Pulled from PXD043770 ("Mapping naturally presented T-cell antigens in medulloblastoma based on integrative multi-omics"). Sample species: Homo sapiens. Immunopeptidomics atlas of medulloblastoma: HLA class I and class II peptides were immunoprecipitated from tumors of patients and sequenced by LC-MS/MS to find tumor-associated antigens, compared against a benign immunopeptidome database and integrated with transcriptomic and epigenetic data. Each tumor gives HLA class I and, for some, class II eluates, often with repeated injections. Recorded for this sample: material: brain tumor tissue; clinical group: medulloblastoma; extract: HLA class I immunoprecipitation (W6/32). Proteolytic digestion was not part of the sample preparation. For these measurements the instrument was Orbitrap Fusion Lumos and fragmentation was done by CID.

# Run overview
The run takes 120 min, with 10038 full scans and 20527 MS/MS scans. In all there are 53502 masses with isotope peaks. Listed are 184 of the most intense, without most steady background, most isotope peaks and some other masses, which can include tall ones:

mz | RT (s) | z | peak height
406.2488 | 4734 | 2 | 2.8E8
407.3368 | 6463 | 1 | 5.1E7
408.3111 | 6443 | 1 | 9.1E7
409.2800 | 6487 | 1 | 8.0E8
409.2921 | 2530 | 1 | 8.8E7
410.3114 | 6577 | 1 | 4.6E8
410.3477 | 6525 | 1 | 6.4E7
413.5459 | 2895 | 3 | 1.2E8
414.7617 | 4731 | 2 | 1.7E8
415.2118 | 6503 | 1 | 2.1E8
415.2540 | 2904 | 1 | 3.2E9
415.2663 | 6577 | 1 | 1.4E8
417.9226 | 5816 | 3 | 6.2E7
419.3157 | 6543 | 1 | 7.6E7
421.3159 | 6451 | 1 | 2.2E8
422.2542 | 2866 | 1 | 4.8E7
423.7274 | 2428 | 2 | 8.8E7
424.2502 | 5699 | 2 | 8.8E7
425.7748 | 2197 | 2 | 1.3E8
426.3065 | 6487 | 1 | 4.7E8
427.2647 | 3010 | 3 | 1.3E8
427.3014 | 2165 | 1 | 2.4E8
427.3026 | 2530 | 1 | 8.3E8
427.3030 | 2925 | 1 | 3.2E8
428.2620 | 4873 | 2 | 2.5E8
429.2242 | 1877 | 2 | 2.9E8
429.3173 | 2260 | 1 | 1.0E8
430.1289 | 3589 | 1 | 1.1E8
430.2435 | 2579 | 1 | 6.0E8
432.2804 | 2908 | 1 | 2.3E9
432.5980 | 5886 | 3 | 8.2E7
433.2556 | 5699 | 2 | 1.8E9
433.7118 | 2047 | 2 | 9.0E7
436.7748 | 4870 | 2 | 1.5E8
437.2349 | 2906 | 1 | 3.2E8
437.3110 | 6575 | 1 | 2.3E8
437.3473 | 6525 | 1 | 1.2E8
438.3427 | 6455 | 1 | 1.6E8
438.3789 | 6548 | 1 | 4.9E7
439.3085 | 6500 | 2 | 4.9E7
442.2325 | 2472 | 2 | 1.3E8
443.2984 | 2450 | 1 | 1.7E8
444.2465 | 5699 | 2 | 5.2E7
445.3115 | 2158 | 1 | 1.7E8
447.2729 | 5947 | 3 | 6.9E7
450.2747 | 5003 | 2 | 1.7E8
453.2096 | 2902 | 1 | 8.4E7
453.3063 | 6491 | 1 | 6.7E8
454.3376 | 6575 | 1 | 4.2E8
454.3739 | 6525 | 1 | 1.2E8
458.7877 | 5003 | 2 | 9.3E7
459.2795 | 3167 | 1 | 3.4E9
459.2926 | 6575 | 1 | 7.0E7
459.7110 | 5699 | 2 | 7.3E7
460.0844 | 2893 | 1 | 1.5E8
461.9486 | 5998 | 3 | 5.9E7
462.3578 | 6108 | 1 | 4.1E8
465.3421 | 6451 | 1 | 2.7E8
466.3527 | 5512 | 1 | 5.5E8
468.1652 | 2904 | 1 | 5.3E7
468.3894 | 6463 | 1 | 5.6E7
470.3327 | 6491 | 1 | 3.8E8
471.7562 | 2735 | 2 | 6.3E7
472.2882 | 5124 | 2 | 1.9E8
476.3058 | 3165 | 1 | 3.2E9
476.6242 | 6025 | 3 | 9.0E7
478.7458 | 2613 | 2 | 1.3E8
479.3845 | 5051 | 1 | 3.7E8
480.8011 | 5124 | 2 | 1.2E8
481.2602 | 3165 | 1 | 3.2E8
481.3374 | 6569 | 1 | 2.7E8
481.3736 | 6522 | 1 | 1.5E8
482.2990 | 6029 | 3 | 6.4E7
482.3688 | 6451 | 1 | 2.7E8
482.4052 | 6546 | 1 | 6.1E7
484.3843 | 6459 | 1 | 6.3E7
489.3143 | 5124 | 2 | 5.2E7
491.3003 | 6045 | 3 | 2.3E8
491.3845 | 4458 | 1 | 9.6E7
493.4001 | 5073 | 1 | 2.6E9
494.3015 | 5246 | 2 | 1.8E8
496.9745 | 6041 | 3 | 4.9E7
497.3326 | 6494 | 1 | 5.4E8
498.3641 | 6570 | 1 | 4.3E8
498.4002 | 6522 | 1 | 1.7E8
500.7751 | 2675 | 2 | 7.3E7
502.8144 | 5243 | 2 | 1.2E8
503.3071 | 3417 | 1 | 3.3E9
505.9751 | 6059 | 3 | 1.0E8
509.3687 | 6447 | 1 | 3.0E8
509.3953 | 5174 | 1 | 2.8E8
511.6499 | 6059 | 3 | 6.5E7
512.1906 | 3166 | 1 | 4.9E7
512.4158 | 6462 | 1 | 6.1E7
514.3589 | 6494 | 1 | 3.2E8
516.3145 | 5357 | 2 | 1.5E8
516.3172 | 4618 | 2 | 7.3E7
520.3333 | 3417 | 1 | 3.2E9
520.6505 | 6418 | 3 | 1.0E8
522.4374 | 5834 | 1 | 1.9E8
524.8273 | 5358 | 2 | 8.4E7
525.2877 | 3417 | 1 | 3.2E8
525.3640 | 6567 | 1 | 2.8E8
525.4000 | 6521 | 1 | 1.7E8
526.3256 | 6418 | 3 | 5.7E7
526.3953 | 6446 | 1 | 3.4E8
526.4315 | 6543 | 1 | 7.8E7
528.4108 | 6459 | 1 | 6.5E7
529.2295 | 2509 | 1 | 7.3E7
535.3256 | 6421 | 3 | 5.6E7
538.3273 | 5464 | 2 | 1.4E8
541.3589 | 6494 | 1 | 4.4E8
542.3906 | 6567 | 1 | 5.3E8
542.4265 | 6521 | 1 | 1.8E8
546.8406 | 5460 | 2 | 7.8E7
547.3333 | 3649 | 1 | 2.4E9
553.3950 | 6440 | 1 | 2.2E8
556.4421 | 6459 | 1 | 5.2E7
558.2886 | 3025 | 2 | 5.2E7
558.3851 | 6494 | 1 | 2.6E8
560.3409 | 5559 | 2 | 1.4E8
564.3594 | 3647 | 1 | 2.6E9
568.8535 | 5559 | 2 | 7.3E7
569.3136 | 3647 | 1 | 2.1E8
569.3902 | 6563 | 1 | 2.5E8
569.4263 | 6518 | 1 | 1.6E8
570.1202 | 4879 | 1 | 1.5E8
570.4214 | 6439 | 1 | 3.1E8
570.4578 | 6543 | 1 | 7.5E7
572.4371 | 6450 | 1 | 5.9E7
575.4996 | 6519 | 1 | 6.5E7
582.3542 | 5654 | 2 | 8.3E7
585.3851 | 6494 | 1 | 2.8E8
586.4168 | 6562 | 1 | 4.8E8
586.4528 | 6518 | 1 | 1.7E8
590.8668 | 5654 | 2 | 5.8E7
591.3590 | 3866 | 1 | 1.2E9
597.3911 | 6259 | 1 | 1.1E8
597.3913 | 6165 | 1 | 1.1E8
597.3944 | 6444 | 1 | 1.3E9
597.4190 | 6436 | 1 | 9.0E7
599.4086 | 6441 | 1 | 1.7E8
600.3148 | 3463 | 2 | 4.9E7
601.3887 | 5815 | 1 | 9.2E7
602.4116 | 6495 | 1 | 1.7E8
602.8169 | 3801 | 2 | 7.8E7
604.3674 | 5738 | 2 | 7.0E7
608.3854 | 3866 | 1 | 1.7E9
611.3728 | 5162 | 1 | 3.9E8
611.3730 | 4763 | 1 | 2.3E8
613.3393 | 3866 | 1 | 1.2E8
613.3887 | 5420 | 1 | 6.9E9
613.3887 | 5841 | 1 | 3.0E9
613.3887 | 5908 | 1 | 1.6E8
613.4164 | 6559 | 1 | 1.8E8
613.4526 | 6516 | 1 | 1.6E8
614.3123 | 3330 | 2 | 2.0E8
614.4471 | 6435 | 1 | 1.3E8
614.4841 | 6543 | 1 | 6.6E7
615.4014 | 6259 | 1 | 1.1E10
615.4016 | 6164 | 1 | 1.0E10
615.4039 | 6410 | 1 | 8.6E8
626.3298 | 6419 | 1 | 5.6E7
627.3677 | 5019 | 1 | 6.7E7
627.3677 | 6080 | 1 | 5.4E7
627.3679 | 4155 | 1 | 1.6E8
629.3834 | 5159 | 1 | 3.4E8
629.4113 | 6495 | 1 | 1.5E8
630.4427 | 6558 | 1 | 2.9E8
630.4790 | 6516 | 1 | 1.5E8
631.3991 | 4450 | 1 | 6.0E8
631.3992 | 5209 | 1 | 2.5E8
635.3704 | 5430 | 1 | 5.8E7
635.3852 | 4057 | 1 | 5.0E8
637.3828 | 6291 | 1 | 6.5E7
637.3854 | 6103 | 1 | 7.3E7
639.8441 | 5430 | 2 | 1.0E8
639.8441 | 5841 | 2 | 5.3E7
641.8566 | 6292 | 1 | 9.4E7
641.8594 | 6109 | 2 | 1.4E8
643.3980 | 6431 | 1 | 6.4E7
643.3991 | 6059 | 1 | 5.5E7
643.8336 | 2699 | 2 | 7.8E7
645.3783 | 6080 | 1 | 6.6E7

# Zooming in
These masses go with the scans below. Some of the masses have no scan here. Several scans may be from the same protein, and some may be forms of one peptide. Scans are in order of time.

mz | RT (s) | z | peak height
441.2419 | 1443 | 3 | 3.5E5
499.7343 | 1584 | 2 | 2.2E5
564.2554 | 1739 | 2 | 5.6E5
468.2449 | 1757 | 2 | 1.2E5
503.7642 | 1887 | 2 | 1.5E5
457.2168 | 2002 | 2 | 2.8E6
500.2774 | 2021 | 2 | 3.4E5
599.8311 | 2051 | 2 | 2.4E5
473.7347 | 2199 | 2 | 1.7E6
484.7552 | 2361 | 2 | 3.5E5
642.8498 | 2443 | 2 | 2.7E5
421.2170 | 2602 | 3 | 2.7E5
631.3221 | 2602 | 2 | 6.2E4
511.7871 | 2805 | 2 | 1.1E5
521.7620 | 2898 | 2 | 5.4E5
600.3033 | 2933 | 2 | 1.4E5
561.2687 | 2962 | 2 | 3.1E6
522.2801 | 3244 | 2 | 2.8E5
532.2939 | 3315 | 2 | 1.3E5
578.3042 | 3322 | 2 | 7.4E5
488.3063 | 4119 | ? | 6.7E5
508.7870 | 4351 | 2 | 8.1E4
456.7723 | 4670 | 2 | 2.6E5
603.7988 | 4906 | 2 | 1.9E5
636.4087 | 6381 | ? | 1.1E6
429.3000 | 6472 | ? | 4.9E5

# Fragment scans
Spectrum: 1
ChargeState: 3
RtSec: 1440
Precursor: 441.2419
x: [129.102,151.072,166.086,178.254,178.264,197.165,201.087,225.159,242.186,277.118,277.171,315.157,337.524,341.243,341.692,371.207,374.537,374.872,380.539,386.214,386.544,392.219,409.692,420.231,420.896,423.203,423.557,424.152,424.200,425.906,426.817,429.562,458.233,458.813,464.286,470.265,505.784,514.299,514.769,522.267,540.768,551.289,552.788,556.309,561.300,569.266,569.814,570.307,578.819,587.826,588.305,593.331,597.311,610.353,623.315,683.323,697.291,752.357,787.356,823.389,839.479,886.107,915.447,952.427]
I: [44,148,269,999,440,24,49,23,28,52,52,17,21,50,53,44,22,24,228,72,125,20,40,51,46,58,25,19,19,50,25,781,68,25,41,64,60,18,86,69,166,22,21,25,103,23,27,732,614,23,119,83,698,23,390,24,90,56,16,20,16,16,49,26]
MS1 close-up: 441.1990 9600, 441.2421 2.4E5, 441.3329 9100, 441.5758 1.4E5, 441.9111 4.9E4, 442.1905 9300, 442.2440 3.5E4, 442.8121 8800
Candidate: KLKEAETRAEF - confident
Source protein: Tropomyosin alpha-4 chain (TPM4, P67936) (or a close relative)
Fragment ions: y1 166.086, y4 522.267, y5 623.315, y6 752.357, y7 823.389, y9^2 540.768, y10^2 597.311, b2 242.186, b9^2 514.299, b10^2 578.819, y2-H2O 277.118, y10-H2O^2 588.305, b2-NH3 225.159, b5-NH3^2 277.171, b6-NH3^2 341.692, b7-NH3^2 392.219, b8-NH3^2 470.265, b9-NH3^2 505.784, b10-H2O^2 569.814, b10-NH3^2 570.307, internal EA 201.087, internal AETR 458.233

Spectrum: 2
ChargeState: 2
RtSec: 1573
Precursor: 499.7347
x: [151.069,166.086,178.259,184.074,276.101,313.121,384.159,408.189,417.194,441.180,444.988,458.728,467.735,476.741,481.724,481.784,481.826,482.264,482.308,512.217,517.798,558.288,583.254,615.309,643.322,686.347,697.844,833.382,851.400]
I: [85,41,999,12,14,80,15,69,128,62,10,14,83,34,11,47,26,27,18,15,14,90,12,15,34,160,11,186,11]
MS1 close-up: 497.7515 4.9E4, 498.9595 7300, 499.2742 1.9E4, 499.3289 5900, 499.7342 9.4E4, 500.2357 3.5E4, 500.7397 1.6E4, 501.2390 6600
Candidate: KGTEAAGAM[Oxidation]F - confident
Source protein: Alpha-1-antitrypsin (SERPINA1, P01009)
Fragment ions: y1 166.086, y2 313.121, y3 384.159, y4 441.180, y5 512.217, y6 583.254, b6 558.288, b7 615.309, b8 686.347, b9 833.382, b9^2 417.194, b9-H2O^2 408.189, prec-CH4SO^2 467.735, internal GAM[Oxidation] 276.101

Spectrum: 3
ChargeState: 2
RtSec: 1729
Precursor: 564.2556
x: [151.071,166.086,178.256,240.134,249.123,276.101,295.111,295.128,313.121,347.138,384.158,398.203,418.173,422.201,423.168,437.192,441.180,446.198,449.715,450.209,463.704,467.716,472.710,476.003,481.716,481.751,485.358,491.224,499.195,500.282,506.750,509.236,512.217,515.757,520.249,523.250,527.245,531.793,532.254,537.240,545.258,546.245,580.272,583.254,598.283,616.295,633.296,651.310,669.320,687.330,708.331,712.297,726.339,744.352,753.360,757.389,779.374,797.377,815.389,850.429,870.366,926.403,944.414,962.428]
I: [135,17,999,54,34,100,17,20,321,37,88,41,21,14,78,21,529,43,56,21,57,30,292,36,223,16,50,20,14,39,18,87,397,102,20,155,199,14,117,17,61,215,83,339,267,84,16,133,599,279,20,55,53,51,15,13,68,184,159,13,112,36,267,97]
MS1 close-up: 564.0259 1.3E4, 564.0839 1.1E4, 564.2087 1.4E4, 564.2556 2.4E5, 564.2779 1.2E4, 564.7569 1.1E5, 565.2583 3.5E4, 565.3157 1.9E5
Against scan 2, the neutral mass is about 129.04 Da heavier. The peaks in common include scan 2's y1, y2, y3, y4, y5 and y6. Shifted by that mass, divided by the ion's charge: scan 2's b6 to 687.330 (b7 here), b7 to 744.352 (b8 here), b8 to 815.389 (b9 here), b9 to 962.428 (b10 here), b9^2 to 481.716 (b10^2 here).
Candidate: EKGTEAAGAM[Oxidation]F - confident
Source protein: Alpha-1-antitrypsin (SERPINA1, P01009)
Fragment ions: y1 166.086, y2 313.121, y3 384.158, y4 441.180, y5 512.217, y6 583.254, y7 712.297, y9 870.366, b5 545.258, b6 616.295, b7 687.330, b8 744.352, b9 815.389, b10 962.428, b10^2 481.716, y2-CH4SO 249.123, y2-H2O 295.111, y4-H2O 423.168, y10-NH3^2 491.224, b2-H2O 240.134, b4-H2O 398.203, b5-H2O 527.245, b6-H2O 598.283, b7-H2O 669.320, b8-H2O 726.339, b9-H2O 797.377, b10-H2O 944.414, b10-H2O^2 472.710, prec-CH4SO^2 532.254, internal GAM[Oxidation] 276.101, internal AGAM[Oxidation] 347.138

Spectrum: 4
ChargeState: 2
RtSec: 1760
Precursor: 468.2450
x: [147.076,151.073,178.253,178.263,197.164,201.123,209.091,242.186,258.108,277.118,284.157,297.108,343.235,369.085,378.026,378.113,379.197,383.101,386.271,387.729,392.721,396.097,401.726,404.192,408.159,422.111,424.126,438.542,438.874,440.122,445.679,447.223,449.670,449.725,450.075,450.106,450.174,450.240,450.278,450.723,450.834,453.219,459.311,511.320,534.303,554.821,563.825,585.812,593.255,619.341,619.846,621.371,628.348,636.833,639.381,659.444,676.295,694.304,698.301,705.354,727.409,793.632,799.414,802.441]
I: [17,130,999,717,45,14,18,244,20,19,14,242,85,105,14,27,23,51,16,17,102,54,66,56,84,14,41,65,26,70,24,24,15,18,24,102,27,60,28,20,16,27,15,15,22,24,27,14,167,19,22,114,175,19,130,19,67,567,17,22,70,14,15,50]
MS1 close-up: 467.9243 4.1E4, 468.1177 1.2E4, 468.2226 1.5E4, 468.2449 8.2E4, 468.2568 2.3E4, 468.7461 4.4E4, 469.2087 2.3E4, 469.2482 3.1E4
Candidate: LKTPAQYD - probable
Source protein: Annexin A2 (ANXA2, P07355) (or a close relative)
Fragment ions: y2 297.108, y5 593.255, y6 694.304, b2 242.186, b3 343.235, b5 511.320, b6 639.381, b7 802.441, b7^2 401.726, y6-H2O 676.295, b6-H2O 621.371, b7-H2O^2 392.721

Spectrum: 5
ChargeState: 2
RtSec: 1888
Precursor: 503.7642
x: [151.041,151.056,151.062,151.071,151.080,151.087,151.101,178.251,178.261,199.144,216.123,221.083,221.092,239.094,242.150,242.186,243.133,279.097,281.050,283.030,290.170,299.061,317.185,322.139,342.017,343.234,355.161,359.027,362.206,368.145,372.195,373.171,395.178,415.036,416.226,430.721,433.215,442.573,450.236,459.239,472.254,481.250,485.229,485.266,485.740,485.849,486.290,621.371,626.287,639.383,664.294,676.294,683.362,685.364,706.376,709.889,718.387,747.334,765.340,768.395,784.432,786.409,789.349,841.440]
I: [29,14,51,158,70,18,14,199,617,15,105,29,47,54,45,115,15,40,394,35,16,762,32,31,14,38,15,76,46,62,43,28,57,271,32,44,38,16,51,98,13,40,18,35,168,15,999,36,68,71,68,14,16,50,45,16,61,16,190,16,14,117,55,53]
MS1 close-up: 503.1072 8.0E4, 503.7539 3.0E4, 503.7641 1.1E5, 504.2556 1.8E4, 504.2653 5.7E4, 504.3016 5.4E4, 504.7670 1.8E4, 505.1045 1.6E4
Relative to scan 4, the neutral mass is about 71.04 Da heavier. Recurring here: scan 4's b2, b3 and b6. Shifted by that mass: scan 4's y2 to 368.145 (y3 here), y5 to 664.294 (y6 here), y6 to 765.340 (y7 here).
Candidate: LKTPAQYDA - probable
Source protein: Annexin A2 (ANXA2, P07355) (or a close relative)
Fragment ions: y3 368.145, y6 664.294, y7 765.340, b2 242.186, b3 343.234, b6 639.383, b8^2 459.239, y7-H2O 747.334, b6-H2O 621.371, b7-H2O 784.432, b8-H2O^2 450.236

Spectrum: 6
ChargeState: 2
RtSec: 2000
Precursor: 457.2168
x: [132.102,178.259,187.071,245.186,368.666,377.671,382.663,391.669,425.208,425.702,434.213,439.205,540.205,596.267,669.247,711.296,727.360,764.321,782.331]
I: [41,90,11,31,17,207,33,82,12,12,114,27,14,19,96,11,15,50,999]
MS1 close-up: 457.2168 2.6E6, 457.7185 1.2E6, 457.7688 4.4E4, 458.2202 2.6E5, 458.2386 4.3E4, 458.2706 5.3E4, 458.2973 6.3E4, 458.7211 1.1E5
Candidate: ADTHDEIL - confident
Source protein: Alpha-1-antitrypsin (SERPINA1, P01009)
Fragment ions: y1 132.102, y2 245.186, y6 727.360, b2 187.071, b5 540.205, b6 669.247, b7 782.331, b7^2 391.669, b7-H2O 764.321, b7-H2O^2 382.663

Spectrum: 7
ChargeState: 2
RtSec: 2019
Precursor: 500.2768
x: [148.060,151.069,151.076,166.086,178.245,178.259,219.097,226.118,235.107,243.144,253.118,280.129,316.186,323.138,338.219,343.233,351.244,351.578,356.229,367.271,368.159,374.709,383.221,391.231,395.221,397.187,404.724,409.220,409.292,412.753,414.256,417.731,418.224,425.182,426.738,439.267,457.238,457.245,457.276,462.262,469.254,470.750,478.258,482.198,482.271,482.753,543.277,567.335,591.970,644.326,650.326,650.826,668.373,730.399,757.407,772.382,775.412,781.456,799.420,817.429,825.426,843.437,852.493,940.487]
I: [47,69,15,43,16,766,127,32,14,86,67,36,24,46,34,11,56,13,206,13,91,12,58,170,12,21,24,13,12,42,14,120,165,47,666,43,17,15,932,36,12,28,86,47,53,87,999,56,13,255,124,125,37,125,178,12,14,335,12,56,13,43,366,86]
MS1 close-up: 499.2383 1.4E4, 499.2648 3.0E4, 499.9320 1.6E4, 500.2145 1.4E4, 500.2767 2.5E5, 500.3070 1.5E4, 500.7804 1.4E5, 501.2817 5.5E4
Candidate: NKITPNLAE - confident
Source protein: Alpha-1-antitrypsin (SERPINA1, P01009)
Fragment ions: y1 148.060, y2 219.097, y5 543.277, y6 644.326, y7 757.407, b2 243.144, b3 356.229, b4 457.276, b6 668.373, b7 781.456, b7^2 391.231, b8 852.493, b2-NH3 226.118, b3-H2O 338.219, b4-H2O 439.267, internal KIT 343.233

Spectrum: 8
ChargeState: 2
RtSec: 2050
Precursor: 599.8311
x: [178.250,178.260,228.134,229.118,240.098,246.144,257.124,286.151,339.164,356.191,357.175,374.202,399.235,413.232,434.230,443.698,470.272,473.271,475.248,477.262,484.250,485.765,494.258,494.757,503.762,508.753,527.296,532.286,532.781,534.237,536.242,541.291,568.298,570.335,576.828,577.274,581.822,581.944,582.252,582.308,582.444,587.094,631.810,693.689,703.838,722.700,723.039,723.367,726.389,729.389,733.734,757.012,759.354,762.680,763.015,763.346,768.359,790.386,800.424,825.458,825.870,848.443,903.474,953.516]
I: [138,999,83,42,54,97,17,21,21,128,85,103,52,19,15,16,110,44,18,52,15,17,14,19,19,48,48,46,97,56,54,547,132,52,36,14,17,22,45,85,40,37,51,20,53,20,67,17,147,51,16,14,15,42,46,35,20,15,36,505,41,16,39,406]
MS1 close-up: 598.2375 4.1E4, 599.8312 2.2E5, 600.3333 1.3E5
Candidate: RELAQQVQQV - confident
Source protein: Probable ATP-dependent RNA helicase DDX5 (DDX5, P17844) (or a close relative)
Fragment ions: y2 246.144, y3 374.202, y4 473.271, y6 729.389, y7 800.424, b2 286.151, b3 399.235, b4 470.272, b6 726.389, b7 825.458, b7^2 413.232, b8 953.516, b8^2 477.262, b9^2 541.291, y2-H2O 228.134, y2-NH3 229.118, y3-H2O 356.191, y3-NH3 357.175, b9-H2O^2 532.286, b9-NH3^2 532.781, internal QQ 257.124, internal QQVQ 484.250

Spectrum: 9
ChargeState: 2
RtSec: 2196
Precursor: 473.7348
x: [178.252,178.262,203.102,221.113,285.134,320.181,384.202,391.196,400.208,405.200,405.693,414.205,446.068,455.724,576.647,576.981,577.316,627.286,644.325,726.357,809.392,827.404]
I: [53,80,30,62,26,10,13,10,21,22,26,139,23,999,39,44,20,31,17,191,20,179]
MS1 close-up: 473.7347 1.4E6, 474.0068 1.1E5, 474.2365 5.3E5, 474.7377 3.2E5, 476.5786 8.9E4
Candidate: FHVDQVTT - confident
Source protein: Alpha-1-antitrypsin (SERPINA1, P01009)
Fragment ions: y2 221.113, y3 320.181, b2 285.134, b3 384.202, b5 627.286, b6 726.357, b7 827.404, b7^2 414.205, y2-H2O 203.102, y6-H2O 644.325, y7-H2O^2 391.196, b7-H2O 809.392, b7-H2O^2 405.200, b7-NH3^2 405.693

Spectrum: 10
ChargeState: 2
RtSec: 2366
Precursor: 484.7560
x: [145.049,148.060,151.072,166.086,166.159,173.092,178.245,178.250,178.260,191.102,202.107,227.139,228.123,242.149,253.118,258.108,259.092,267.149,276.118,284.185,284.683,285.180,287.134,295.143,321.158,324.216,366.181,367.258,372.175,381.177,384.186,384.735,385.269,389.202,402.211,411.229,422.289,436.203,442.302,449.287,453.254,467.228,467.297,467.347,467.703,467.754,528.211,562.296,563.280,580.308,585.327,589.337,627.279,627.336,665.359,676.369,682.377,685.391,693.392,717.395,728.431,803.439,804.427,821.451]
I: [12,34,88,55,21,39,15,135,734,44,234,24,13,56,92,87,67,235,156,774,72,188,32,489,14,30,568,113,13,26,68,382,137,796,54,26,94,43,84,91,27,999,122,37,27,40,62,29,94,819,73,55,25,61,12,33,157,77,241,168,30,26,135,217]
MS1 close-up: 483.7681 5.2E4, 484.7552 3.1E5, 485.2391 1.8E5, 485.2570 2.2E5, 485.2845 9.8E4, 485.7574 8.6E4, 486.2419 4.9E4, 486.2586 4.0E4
Candidate: ATNPPVIQE - confident
Source protein: Protein disulfide-isomerase A3 (PDIA3, P30101)
Fragment ions: y1 148.060, y2 276.118, y3 389.202, y5 585.327, y6 682.377, b2 173.092, b3 287.134, b4 384.186, b6 580.308, b7 693.392, b8 821.451, y2-H2O 258.108, y2-NH3 259.092, y3-NH3 372.175, b4-H2O 366.181, b6-H2O 562.296, b6-NH3 563.280, b7-NH3 676.369, b8-H2O 803.439, b8-NH3 804.427

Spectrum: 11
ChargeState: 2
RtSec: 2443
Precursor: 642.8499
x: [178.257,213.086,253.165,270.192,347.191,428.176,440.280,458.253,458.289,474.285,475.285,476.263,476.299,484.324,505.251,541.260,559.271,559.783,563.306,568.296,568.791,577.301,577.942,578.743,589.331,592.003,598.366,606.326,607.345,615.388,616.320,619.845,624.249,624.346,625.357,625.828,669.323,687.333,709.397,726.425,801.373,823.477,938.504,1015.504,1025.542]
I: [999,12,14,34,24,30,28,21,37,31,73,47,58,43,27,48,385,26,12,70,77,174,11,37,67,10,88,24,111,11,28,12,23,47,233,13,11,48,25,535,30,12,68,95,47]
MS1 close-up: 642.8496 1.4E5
Candidate: LRTLNQPDSQL - confident
Source protein: Alpha-1-antitrypsin (SERPINA1, P01009)
Fragment ions: y3 347.191, y5 559.271, y6 687.333, y7 801.373, y9 1015.504, b2 270.192, b4 484.324, b5 598.366, b6 726.425, b7 823.477, b8 938.504, b9 1025.542, b10^2 577.301, y5-H2O 541.260, y6-H2O 669.323, b2-NH3 253.165, b6-NH3 709.397, b10-H2O^2 568.296, b10-NH3^2 568.791, internal PD 213.086, internal QPDS 428.176

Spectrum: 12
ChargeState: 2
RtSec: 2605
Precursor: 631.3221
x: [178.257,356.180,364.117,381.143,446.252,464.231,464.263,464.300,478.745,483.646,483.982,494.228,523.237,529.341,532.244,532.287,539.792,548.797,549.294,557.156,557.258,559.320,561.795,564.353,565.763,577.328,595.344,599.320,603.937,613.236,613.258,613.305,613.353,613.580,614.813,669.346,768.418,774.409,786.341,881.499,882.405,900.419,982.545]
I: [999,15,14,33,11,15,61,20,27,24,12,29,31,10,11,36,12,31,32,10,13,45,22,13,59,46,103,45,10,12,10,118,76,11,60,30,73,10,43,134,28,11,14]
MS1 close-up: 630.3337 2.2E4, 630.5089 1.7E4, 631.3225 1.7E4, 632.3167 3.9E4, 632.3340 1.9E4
Candidate: IRFDHVITNM[Oxidation] - confident
Source protein: Complement C1q subcomponent subunit B (C1QB, P02746)
Fragment ions: y3 381.143, y4 494.228, b4 532.287, b5 669.346, b6 768.418, b7 881.499, b8 982.545, b9^2 548.797, y3-NH3 364.117, b9-H2O^2 539.792, prec-CH4SO^2 599.320, b9^2 13C 549.294

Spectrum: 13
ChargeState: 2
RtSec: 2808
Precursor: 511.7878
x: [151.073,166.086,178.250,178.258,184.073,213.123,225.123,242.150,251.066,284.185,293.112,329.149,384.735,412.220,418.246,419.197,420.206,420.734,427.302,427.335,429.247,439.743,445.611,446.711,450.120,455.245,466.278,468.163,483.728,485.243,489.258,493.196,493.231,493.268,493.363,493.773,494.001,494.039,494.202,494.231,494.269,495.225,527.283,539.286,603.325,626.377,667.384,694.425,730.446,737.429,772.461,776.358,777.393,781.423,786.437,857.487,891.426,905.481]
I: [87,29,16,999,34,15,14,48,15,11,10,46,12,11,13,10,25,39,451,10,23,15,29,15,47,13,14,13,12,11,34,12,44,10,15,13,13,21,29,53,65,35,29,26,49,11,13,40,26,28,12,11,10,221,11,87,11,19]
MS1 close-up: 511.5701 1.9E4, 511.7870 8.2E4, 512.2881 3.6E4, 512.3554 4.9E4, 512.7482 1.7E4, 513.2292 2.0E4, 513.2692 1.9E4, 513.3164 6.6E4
Candidate: IQNKPLYF - confident
Source protein: Annexin A2 (ANXA2, P07355) (or a close relative)
Fragment ions: y1 166.086, y2 329.149, y4 539.286, y5 667.384, y6 781.423, y7^2 455.245, b2 242.150, b6 694.425, b7 857.487, b7^2 429.247, b2-NH3 225.123, b4-H2O 466.278, b7-NH3^2 420.734

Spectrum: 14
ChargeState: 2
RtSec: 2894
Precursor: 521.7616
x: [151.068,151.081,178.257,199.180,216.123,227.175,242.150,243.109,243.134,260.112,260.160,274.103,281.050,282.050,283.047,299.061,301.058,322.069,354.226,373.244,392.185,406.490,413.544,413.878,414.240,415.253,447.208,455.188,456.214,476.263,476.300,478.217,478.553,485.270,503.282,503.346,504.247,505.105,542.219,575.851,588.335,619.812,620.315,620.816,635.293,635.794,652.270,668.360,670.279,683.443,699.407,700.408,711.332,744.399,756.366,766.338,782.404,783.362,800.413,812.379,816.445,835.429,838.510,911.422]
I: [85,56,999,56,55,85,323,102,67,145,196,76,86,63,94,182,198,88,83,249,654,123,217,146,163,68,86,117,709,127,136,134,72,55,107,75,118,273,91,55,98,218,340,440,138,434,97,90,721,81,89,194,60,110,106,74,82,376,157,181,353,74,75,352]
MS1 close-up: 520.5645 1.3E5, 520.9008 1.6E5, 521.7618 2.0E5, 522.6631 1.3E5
Candidate: NQPDSQLQL - confident
Source protein: Alpha-1-antitrypsin (SERPINA1, P01009)
Fragment ions: y2 260.160, y3 373.244, y5 588.335, y7 800.413, b2 243.109, b4 455.188, b5 542.219, b6 670.279, b7 783.362, b8 911.422, y2-H2O 242.150, y2-NH3 243.134, y7-H2O 782.404, b6-H2O 652.270, b7-NH3 766.338

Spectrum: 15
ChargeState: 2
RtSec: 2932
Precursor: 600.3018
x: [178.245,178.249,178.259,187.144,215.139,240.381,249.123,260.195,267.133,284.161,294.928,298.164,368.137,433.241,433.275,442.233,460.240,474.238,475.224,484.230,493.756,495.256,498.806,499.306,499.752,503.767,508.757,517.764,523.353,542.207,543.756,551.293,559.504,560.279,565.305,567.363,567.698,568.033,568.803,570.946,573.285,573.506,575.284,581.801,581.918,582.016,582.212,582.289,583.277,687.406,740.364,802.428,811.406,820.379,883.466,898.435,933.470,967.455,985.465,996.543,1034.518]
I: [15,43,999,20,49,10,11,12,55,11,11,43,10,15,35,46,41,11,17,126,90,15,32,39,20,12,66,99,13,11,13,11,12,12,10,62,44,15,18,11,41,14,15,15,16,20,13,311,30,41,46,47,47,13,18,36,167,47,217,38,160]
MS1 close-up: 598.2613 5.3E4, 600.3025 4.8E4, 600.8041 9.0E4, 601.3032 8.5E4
Candidate: ITSSAKVDMTF - confident
Source protein: Peptidyl-prolyl cis-trans isomerase FKBP8 (FKBP8, Q14318)
Fragment ions: y2 267.133, y6 740.364, y7 811.406, y8 898.435, y9 985.465, y10^2 543.756, b2 215.139, b5 460.240, b7 687.406, b8 802.428, b9 933.470, b10 1034.518, b10^2 517.764, y2-H2O 249.123, y9-H2O 967.455, y9-H2O^2 484.230, b3-H2O 284.161, b5-H2O 442.233, b10-H2O^2 508.757, a2 187.144, internal KVDM 474.238

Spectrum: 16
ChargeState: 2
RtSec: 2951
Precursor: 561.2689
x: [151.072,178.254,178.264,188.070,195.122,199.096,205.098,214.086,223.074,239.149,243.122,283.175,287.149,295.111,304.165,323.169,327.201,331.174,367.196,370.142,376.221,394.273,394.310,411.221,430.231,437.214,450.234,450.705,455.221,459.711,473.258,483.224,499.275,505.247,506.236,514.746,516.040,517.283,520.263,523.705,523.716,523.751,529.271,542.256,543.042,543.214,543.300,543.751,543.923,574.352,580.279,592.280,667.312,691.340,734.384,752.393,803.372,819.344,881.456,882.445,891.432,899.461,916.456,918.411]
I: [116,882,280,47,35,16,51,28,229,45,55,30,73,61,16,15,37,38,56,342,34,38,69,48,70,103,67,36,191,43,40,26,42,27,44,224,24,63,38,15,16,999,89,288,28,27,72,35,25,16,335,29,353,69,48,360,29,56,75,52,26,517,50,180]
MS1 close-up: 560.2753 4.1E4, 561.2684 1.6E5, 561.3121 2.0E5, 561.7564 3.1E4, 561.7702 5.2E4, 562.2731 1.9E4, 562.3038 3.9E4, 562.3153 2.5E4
Candidate: [Gln->pyro-Glu]-QNTKSPLFM[Oxidation]G - confident
Source protein: Alpha-1-antitrypsin (SERPINA1, P01009)
Fragment ions: y2 223.074, y3 370.142, y4 483.224, y5 580.279, y6 667.312, b4 455.221, b5 542.256, b7 752.393, b8 899.461, b8^2 450.234, b9^2 523.751, b4-H2O 437.214, b7-H2O 734.384, b8-H2O 881.456, b9-H2O^2 514.746, prec-CH4SO^2 529.271, internal FM[Oxidation] 295.111, internal PLFM[Oxidation] 505.247

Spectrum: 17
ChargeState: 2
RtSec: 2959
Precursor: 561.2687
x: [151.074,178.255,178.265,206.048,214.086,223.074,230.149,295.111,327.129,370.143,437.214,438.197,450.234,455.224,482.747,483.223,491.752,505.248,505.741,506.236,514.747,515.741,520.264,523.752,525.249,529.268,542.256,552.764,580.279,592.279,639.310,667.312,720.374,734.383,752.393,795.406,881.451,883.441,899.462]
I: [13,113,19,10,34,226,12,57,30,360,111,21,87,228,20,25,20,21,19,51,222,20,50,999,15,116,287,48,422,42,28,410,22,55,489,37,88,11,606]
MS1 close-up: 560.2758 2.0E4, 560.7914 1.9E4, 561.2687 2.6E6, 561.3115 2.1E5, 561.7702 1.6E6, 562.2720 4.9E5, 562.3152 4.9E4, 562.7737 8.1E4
The same precursor as scan 16 and at about the same time. The peaks in common include scan 16's b8, b8^2, b9^2, y2, y3, y4, y5 and y6.
Candidate: [Gln->pyro-Glu]-QNTKSPLFM[Oxidation]G - confident
Source protein: Alpha-1-antitrypsin (SERPINA1, P01009)
Fragment ions: y2 223.074, y3 370.143, y4 483.223, y5 580.279, y6 667.312, y7 795.406, b3 327.129, b4 455.224, b5 542.256, b6 639.310, b7 752.393, b8 899.462, b8^2 450.234, b9^2 523.752, b4-H2O 437.214, b4-NH3 438.197, b7-H2O 734.383, b8-H2O 881.451, b9-H2O^2 514.747, prec-CH4SO^2 529.268, internal TK 230.149, internal FM[Oxidation] 295.111, internal PLFM[Oxidation] 505.248

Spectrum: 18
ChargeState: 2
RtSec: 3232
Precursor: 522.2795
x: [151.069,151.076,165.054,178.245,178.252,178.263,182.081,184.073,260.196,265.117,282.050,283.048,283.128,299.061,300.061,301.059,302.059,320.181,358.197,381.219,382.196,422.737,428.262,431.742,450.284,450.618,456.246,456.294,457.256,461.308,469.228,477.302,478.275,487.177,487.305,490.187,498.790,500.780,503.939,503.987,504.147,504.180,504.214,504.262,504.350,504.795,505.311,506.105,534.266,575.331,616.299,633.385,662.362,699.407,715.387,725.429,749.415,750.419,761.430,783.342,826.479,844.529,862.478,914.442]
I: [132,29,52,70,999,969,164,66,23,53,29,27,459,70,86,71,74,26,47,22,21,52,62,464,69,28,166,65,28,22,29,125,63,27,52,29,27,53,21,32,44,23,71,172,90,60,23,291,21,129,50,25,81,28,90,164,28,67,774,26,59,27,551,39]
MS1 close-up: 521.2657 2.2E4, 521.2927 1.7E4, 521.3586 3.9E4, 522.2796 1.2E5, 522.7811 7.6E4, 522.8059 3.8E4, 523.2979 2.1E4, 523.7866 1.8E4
Candidate: RSAIFSVTY - confident
Source protein: Dedicator of cytokinesis protein 6 (DOCK6, Q96HP0)
Fragment ions: y1 182.081, y2 283.128, y3 382.196, y4 469.228, y5 616.299, b4 428.262, b5 575.331, b6 662.362, b7 761.430, b7^2 381.219, b8 862.478, b8^2 431.742, y2-H2O 265.117, b8-H2O^2 422.737

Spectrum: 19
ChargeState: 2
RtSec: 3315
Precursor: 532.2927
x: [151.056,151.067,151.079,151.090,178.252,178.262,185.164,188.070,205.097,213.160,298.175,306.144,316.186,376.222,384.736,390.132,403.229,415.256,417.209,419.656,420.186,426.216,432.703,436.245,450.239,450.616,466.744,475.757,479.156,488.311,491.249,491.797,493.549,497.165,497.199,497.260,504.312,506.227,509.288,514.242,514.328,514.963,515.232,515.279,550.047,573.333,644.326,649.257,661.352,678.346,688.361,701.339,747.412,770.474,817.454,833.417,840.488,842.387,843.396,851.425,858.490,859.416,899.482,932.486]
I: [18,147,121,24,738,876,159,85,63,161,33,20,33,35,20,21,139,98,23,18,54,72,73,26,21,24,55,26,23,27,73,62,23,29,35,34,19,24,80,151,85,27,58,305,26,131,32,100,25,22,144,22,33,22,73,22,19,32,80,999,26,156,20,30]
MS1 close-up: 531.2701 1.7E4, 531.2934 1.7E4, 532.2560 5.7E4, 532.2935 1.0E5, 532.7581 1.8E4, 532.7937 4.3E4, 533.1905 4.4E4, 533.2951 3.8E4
Candidate: LVYDGIRDI - confident
Source protein: Catenin alpha-1 (CTNNA1, P35221)
Fragment ions: y3 403.229, y5 573.333, y6 688.361, y7 851.425, y7^2 426.216, b2 213.160, b3 376.222, b4 491.249, b6 661.352, b7 817.454, b8 932.486, b8^2 466.744, y7-H2O 833.417, y7-H2O^2 417.209, a2 185.164
Apparently also in the isolation window: TTLVDNNTW (2+), giving y1 205.097, y2 306.144, b3 316.186, b4 415.256, y3 420.186, b6 644.326, y5 649.257, b8 859.416

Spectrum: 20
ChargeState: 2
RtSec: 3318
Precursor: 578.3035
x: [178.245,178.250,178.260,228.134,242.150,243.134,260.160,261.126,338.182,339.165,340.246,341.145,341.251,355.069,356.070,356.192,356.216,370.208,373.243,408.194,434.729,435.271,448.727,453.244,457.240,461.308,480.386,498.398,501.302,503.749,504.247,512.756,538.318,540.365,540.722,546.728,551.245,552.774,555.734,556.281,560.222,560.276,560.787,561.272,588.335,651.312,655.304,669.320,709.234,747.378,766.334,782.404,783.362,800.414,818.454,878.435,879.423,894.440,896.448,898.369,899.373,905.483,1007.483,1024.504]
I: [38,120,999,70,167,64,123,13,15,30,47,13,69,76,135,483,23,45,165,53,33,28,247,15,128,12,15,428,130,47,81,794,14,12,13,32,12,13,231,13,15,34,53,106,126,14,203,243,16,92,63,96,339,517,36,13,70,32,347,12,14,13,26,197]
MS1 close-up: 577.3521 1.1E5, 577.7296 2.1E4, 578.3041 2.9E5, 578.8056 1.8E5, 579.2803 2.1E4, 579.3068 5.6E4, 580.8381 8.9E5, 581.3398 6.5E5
Relative to scan 14, the neutral mass is about 113.08 Da heavier. Shared peaks include that scan's y2, y3, y5 and y7. Moved by the same mass: that scan's b2 to 356.192 (b3 here), b5 to 655.304 (b6 here), b6 to 783.362 (b7 here), b7 to 896.448 (b8 here), b8 to 1024.504 (b9 here).
Candidate: LNQPDSQLQL - confident
Source protein: Alpha-1-antitrypsin (SERPINA1, P01009)
Fragment ions: y2 260.160, y3 373.243, y4 501.302, y5 588.335, y7 800.414, b2 228.134, b3 356.192, b4 453.244, b6 655.304, b7 783.362, b8 896.448, b9 1024.504, y2-H2O 242.150, y2-NH3 243.134, y3-NH3 356.216, y7-H2O 782.404, b3-H2O 338.182, b3-NH3 339.165, b5-NH3 551.245, b7-NH3 766.334, b8-H2O 878.435, b8-NH3 879.423, b9-NH3 1007.483, internal QPD 341.145, internal QLQ 370.208, internal SQLQ 457.240, internal PDSQLQ 669.320

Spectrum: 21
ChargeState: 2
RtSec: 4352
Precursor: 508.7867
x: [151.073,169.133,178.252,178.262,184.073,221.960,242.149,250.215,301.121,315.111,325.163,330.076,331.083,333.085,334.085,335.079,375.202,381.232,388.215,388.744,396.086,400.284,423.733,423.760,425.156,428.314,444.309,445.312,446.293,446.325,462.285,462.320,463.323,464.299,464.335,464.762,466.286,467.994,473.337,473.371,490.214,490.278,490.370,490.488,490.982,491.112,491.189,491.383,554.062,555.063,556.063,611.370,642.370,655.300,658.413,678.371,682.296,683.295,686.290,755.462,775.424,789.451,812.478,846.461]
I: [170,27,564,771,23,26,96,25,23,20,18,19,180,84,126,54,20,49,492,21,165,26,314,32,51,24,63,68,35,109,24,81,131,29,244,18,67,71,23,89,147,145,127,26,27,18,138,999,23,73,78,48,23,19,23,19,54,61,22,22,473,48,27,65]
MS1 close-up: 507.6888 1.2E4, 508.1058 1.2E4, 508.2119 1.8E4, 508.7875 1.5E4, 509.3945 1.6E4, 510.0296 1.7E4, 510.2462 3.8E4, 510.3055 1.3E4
Candidate: GLAPFRLGW - confident
Source protein: Exocyst complex component 3-like protein 2 (EXOC3L2, Q2M3D2)
Fragment ions: y3 375.202, y5 678.371, y6 775.424, y6^2 388.215, y7 846.461, y7^2 423.733, b3 242.149, b6 642.370, b7 755.462, b8 812.478

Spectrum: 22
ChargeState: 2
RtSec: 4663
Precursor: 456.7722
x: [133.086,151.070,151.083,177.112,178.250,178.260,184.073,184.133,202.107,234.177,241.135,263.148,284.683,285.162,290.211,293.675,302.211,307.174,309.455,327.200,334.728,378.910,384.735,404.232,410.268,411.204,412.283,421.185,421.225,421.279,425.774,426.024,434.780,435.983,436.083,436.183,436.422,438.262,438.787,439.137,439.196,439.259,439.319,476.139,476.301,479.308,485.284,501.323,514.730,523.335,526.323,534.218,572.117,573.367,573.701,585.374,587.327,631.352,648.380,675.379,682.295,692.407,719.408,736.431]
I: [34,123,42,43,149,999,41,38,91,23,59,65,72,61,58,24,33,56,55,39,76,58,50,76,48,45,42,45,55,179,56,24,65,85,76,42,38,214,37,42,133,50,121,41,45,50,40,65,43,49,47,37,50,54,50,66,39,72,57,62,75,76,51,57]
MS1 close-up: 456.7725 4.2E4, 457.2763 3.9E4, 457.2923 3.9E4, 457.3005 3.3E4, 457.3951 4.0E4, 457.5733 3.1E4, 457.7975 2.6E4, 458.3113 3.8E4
Candidate: no reliable match

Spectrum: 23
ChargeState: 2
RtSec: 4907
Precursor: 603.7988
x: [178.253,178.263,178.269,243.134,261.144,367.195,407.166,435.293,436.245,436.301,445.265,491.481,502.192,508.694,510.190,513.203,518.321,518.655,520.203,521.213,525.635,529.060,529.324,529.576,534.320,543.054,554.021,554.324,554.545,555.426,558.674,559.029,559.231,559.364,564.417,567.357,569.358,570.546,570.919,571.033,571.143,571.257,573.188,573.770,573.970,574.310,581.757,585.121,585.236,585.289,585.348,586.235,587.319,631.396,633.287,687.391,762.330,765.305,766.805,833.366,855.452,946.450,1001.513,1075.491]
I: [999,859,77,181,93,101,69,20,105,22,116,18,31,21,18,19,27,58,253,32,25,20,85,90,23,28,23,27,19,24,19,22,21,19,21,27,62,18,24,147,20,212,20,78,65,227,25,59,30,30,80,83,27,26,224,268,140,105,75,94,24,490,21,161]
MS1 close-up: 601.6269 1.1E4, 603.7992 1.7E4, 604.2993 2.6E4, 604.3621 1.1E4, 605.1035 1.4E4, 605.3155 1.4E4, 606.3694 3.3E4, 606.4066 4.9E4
Candidate: GEFGEIEAIEL - confident
Source protein: Heterogeneous nuclear ribonucleoprotein A/B (HNRNPAB, Q99729)
Fragment ions: y2 261.144, y4 445.265, y5 574.310, y6 687.391, b5 520.203, b6 633.287, b7 762.330, b8 833.366, b9 946.450, b10 1075.491, y2-H2O 243.134, y8-H2O 855.452, b5-H2O 502.192

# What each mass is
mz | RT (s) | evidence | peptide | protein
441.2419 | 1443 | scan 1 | KLKEAETRAEF | TPM4 (or a close relative)
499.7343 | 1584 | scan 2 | KGTEAAGAM[Oxidation]F | SERPINA1
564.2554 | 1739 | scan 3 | EKGTEAAGAM[Oxidation]F | SERPINA1
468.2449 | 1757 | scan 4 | LKTPAQYD | ANXA2 (or a close relative)
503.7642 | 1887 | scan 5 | LKTPAQYDA | ANXA2 (or a close relative)
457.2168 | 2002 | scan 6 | ADTHDEIL | SERPINA1
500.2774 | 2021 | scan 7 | NKITPNLAE | SERPINA1
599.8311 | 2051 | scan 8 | RELAQQVQQV | DDX5 (or a close relative)
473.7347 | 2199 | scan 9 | FHVDQVTT | SERPINA1
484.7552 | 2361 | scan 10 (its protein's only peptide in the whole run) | ATNPPVIQE | PDIA3 (rests on one peptide)
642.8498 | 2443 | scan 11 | LRTLNQPDSQL | SERPINA1
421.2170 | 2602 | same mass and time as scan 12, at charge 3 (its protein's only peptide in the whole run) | IRFDHVITNM[Oxidation] | C1QB (rests on one peptide)
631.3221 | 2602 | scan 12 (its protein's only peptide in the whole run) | IRFDHVITNM[Oxidation] | C1QB (rests on one peptide)
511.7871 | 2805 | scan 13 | IQNKPLYF | ANXA2 (or a close relative)
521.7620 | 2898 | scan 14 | NQPDSQLQL | SERPINA1
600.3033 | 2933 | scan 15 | ITSSAKVDMTF | FKBP8
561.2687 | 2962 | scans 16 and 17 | [Gln->pyro-Glu]-QNTKSPLFM[Oxidation]G | SERPINA1
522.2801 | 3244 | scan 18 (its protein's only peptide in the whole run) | RSAIFSVTY | DOCK6 (rests on one peptide)
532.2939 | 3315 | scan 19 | LVYDGIRDI | CTNNA1
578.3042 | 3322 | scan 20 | LNQPDSQLQL | SERPINA1
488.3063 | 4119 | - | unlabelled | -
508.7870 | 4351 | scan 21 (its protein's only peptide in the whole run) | GLAPFRLGW | EXOC3L2 (rests on one peptide)
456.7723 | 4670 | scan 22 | unlabelled | -
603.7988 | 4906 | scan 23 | GEFGEIEAIEL | HNRNPAB
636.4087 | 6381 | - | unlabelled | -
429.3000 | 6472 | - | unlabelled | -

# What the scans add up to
- Scans 2, 3, 6, 7, 9, 11, 14, 16, 17 and 20: 9 peptides of Alpha-1-antitrypsin (SERPINA1, P01009). These scans cover residues 48-56, 94-101, 124-136, 232-239, 366-376 and 401-410 of its 418 residues.
- Scans 4, 5 and 13: 3 peptides of Annexin A2 (ANXA2, P07355). These scans cover residues 103-111 and 263-270 of its 339 residues. Each could also come from a close relative.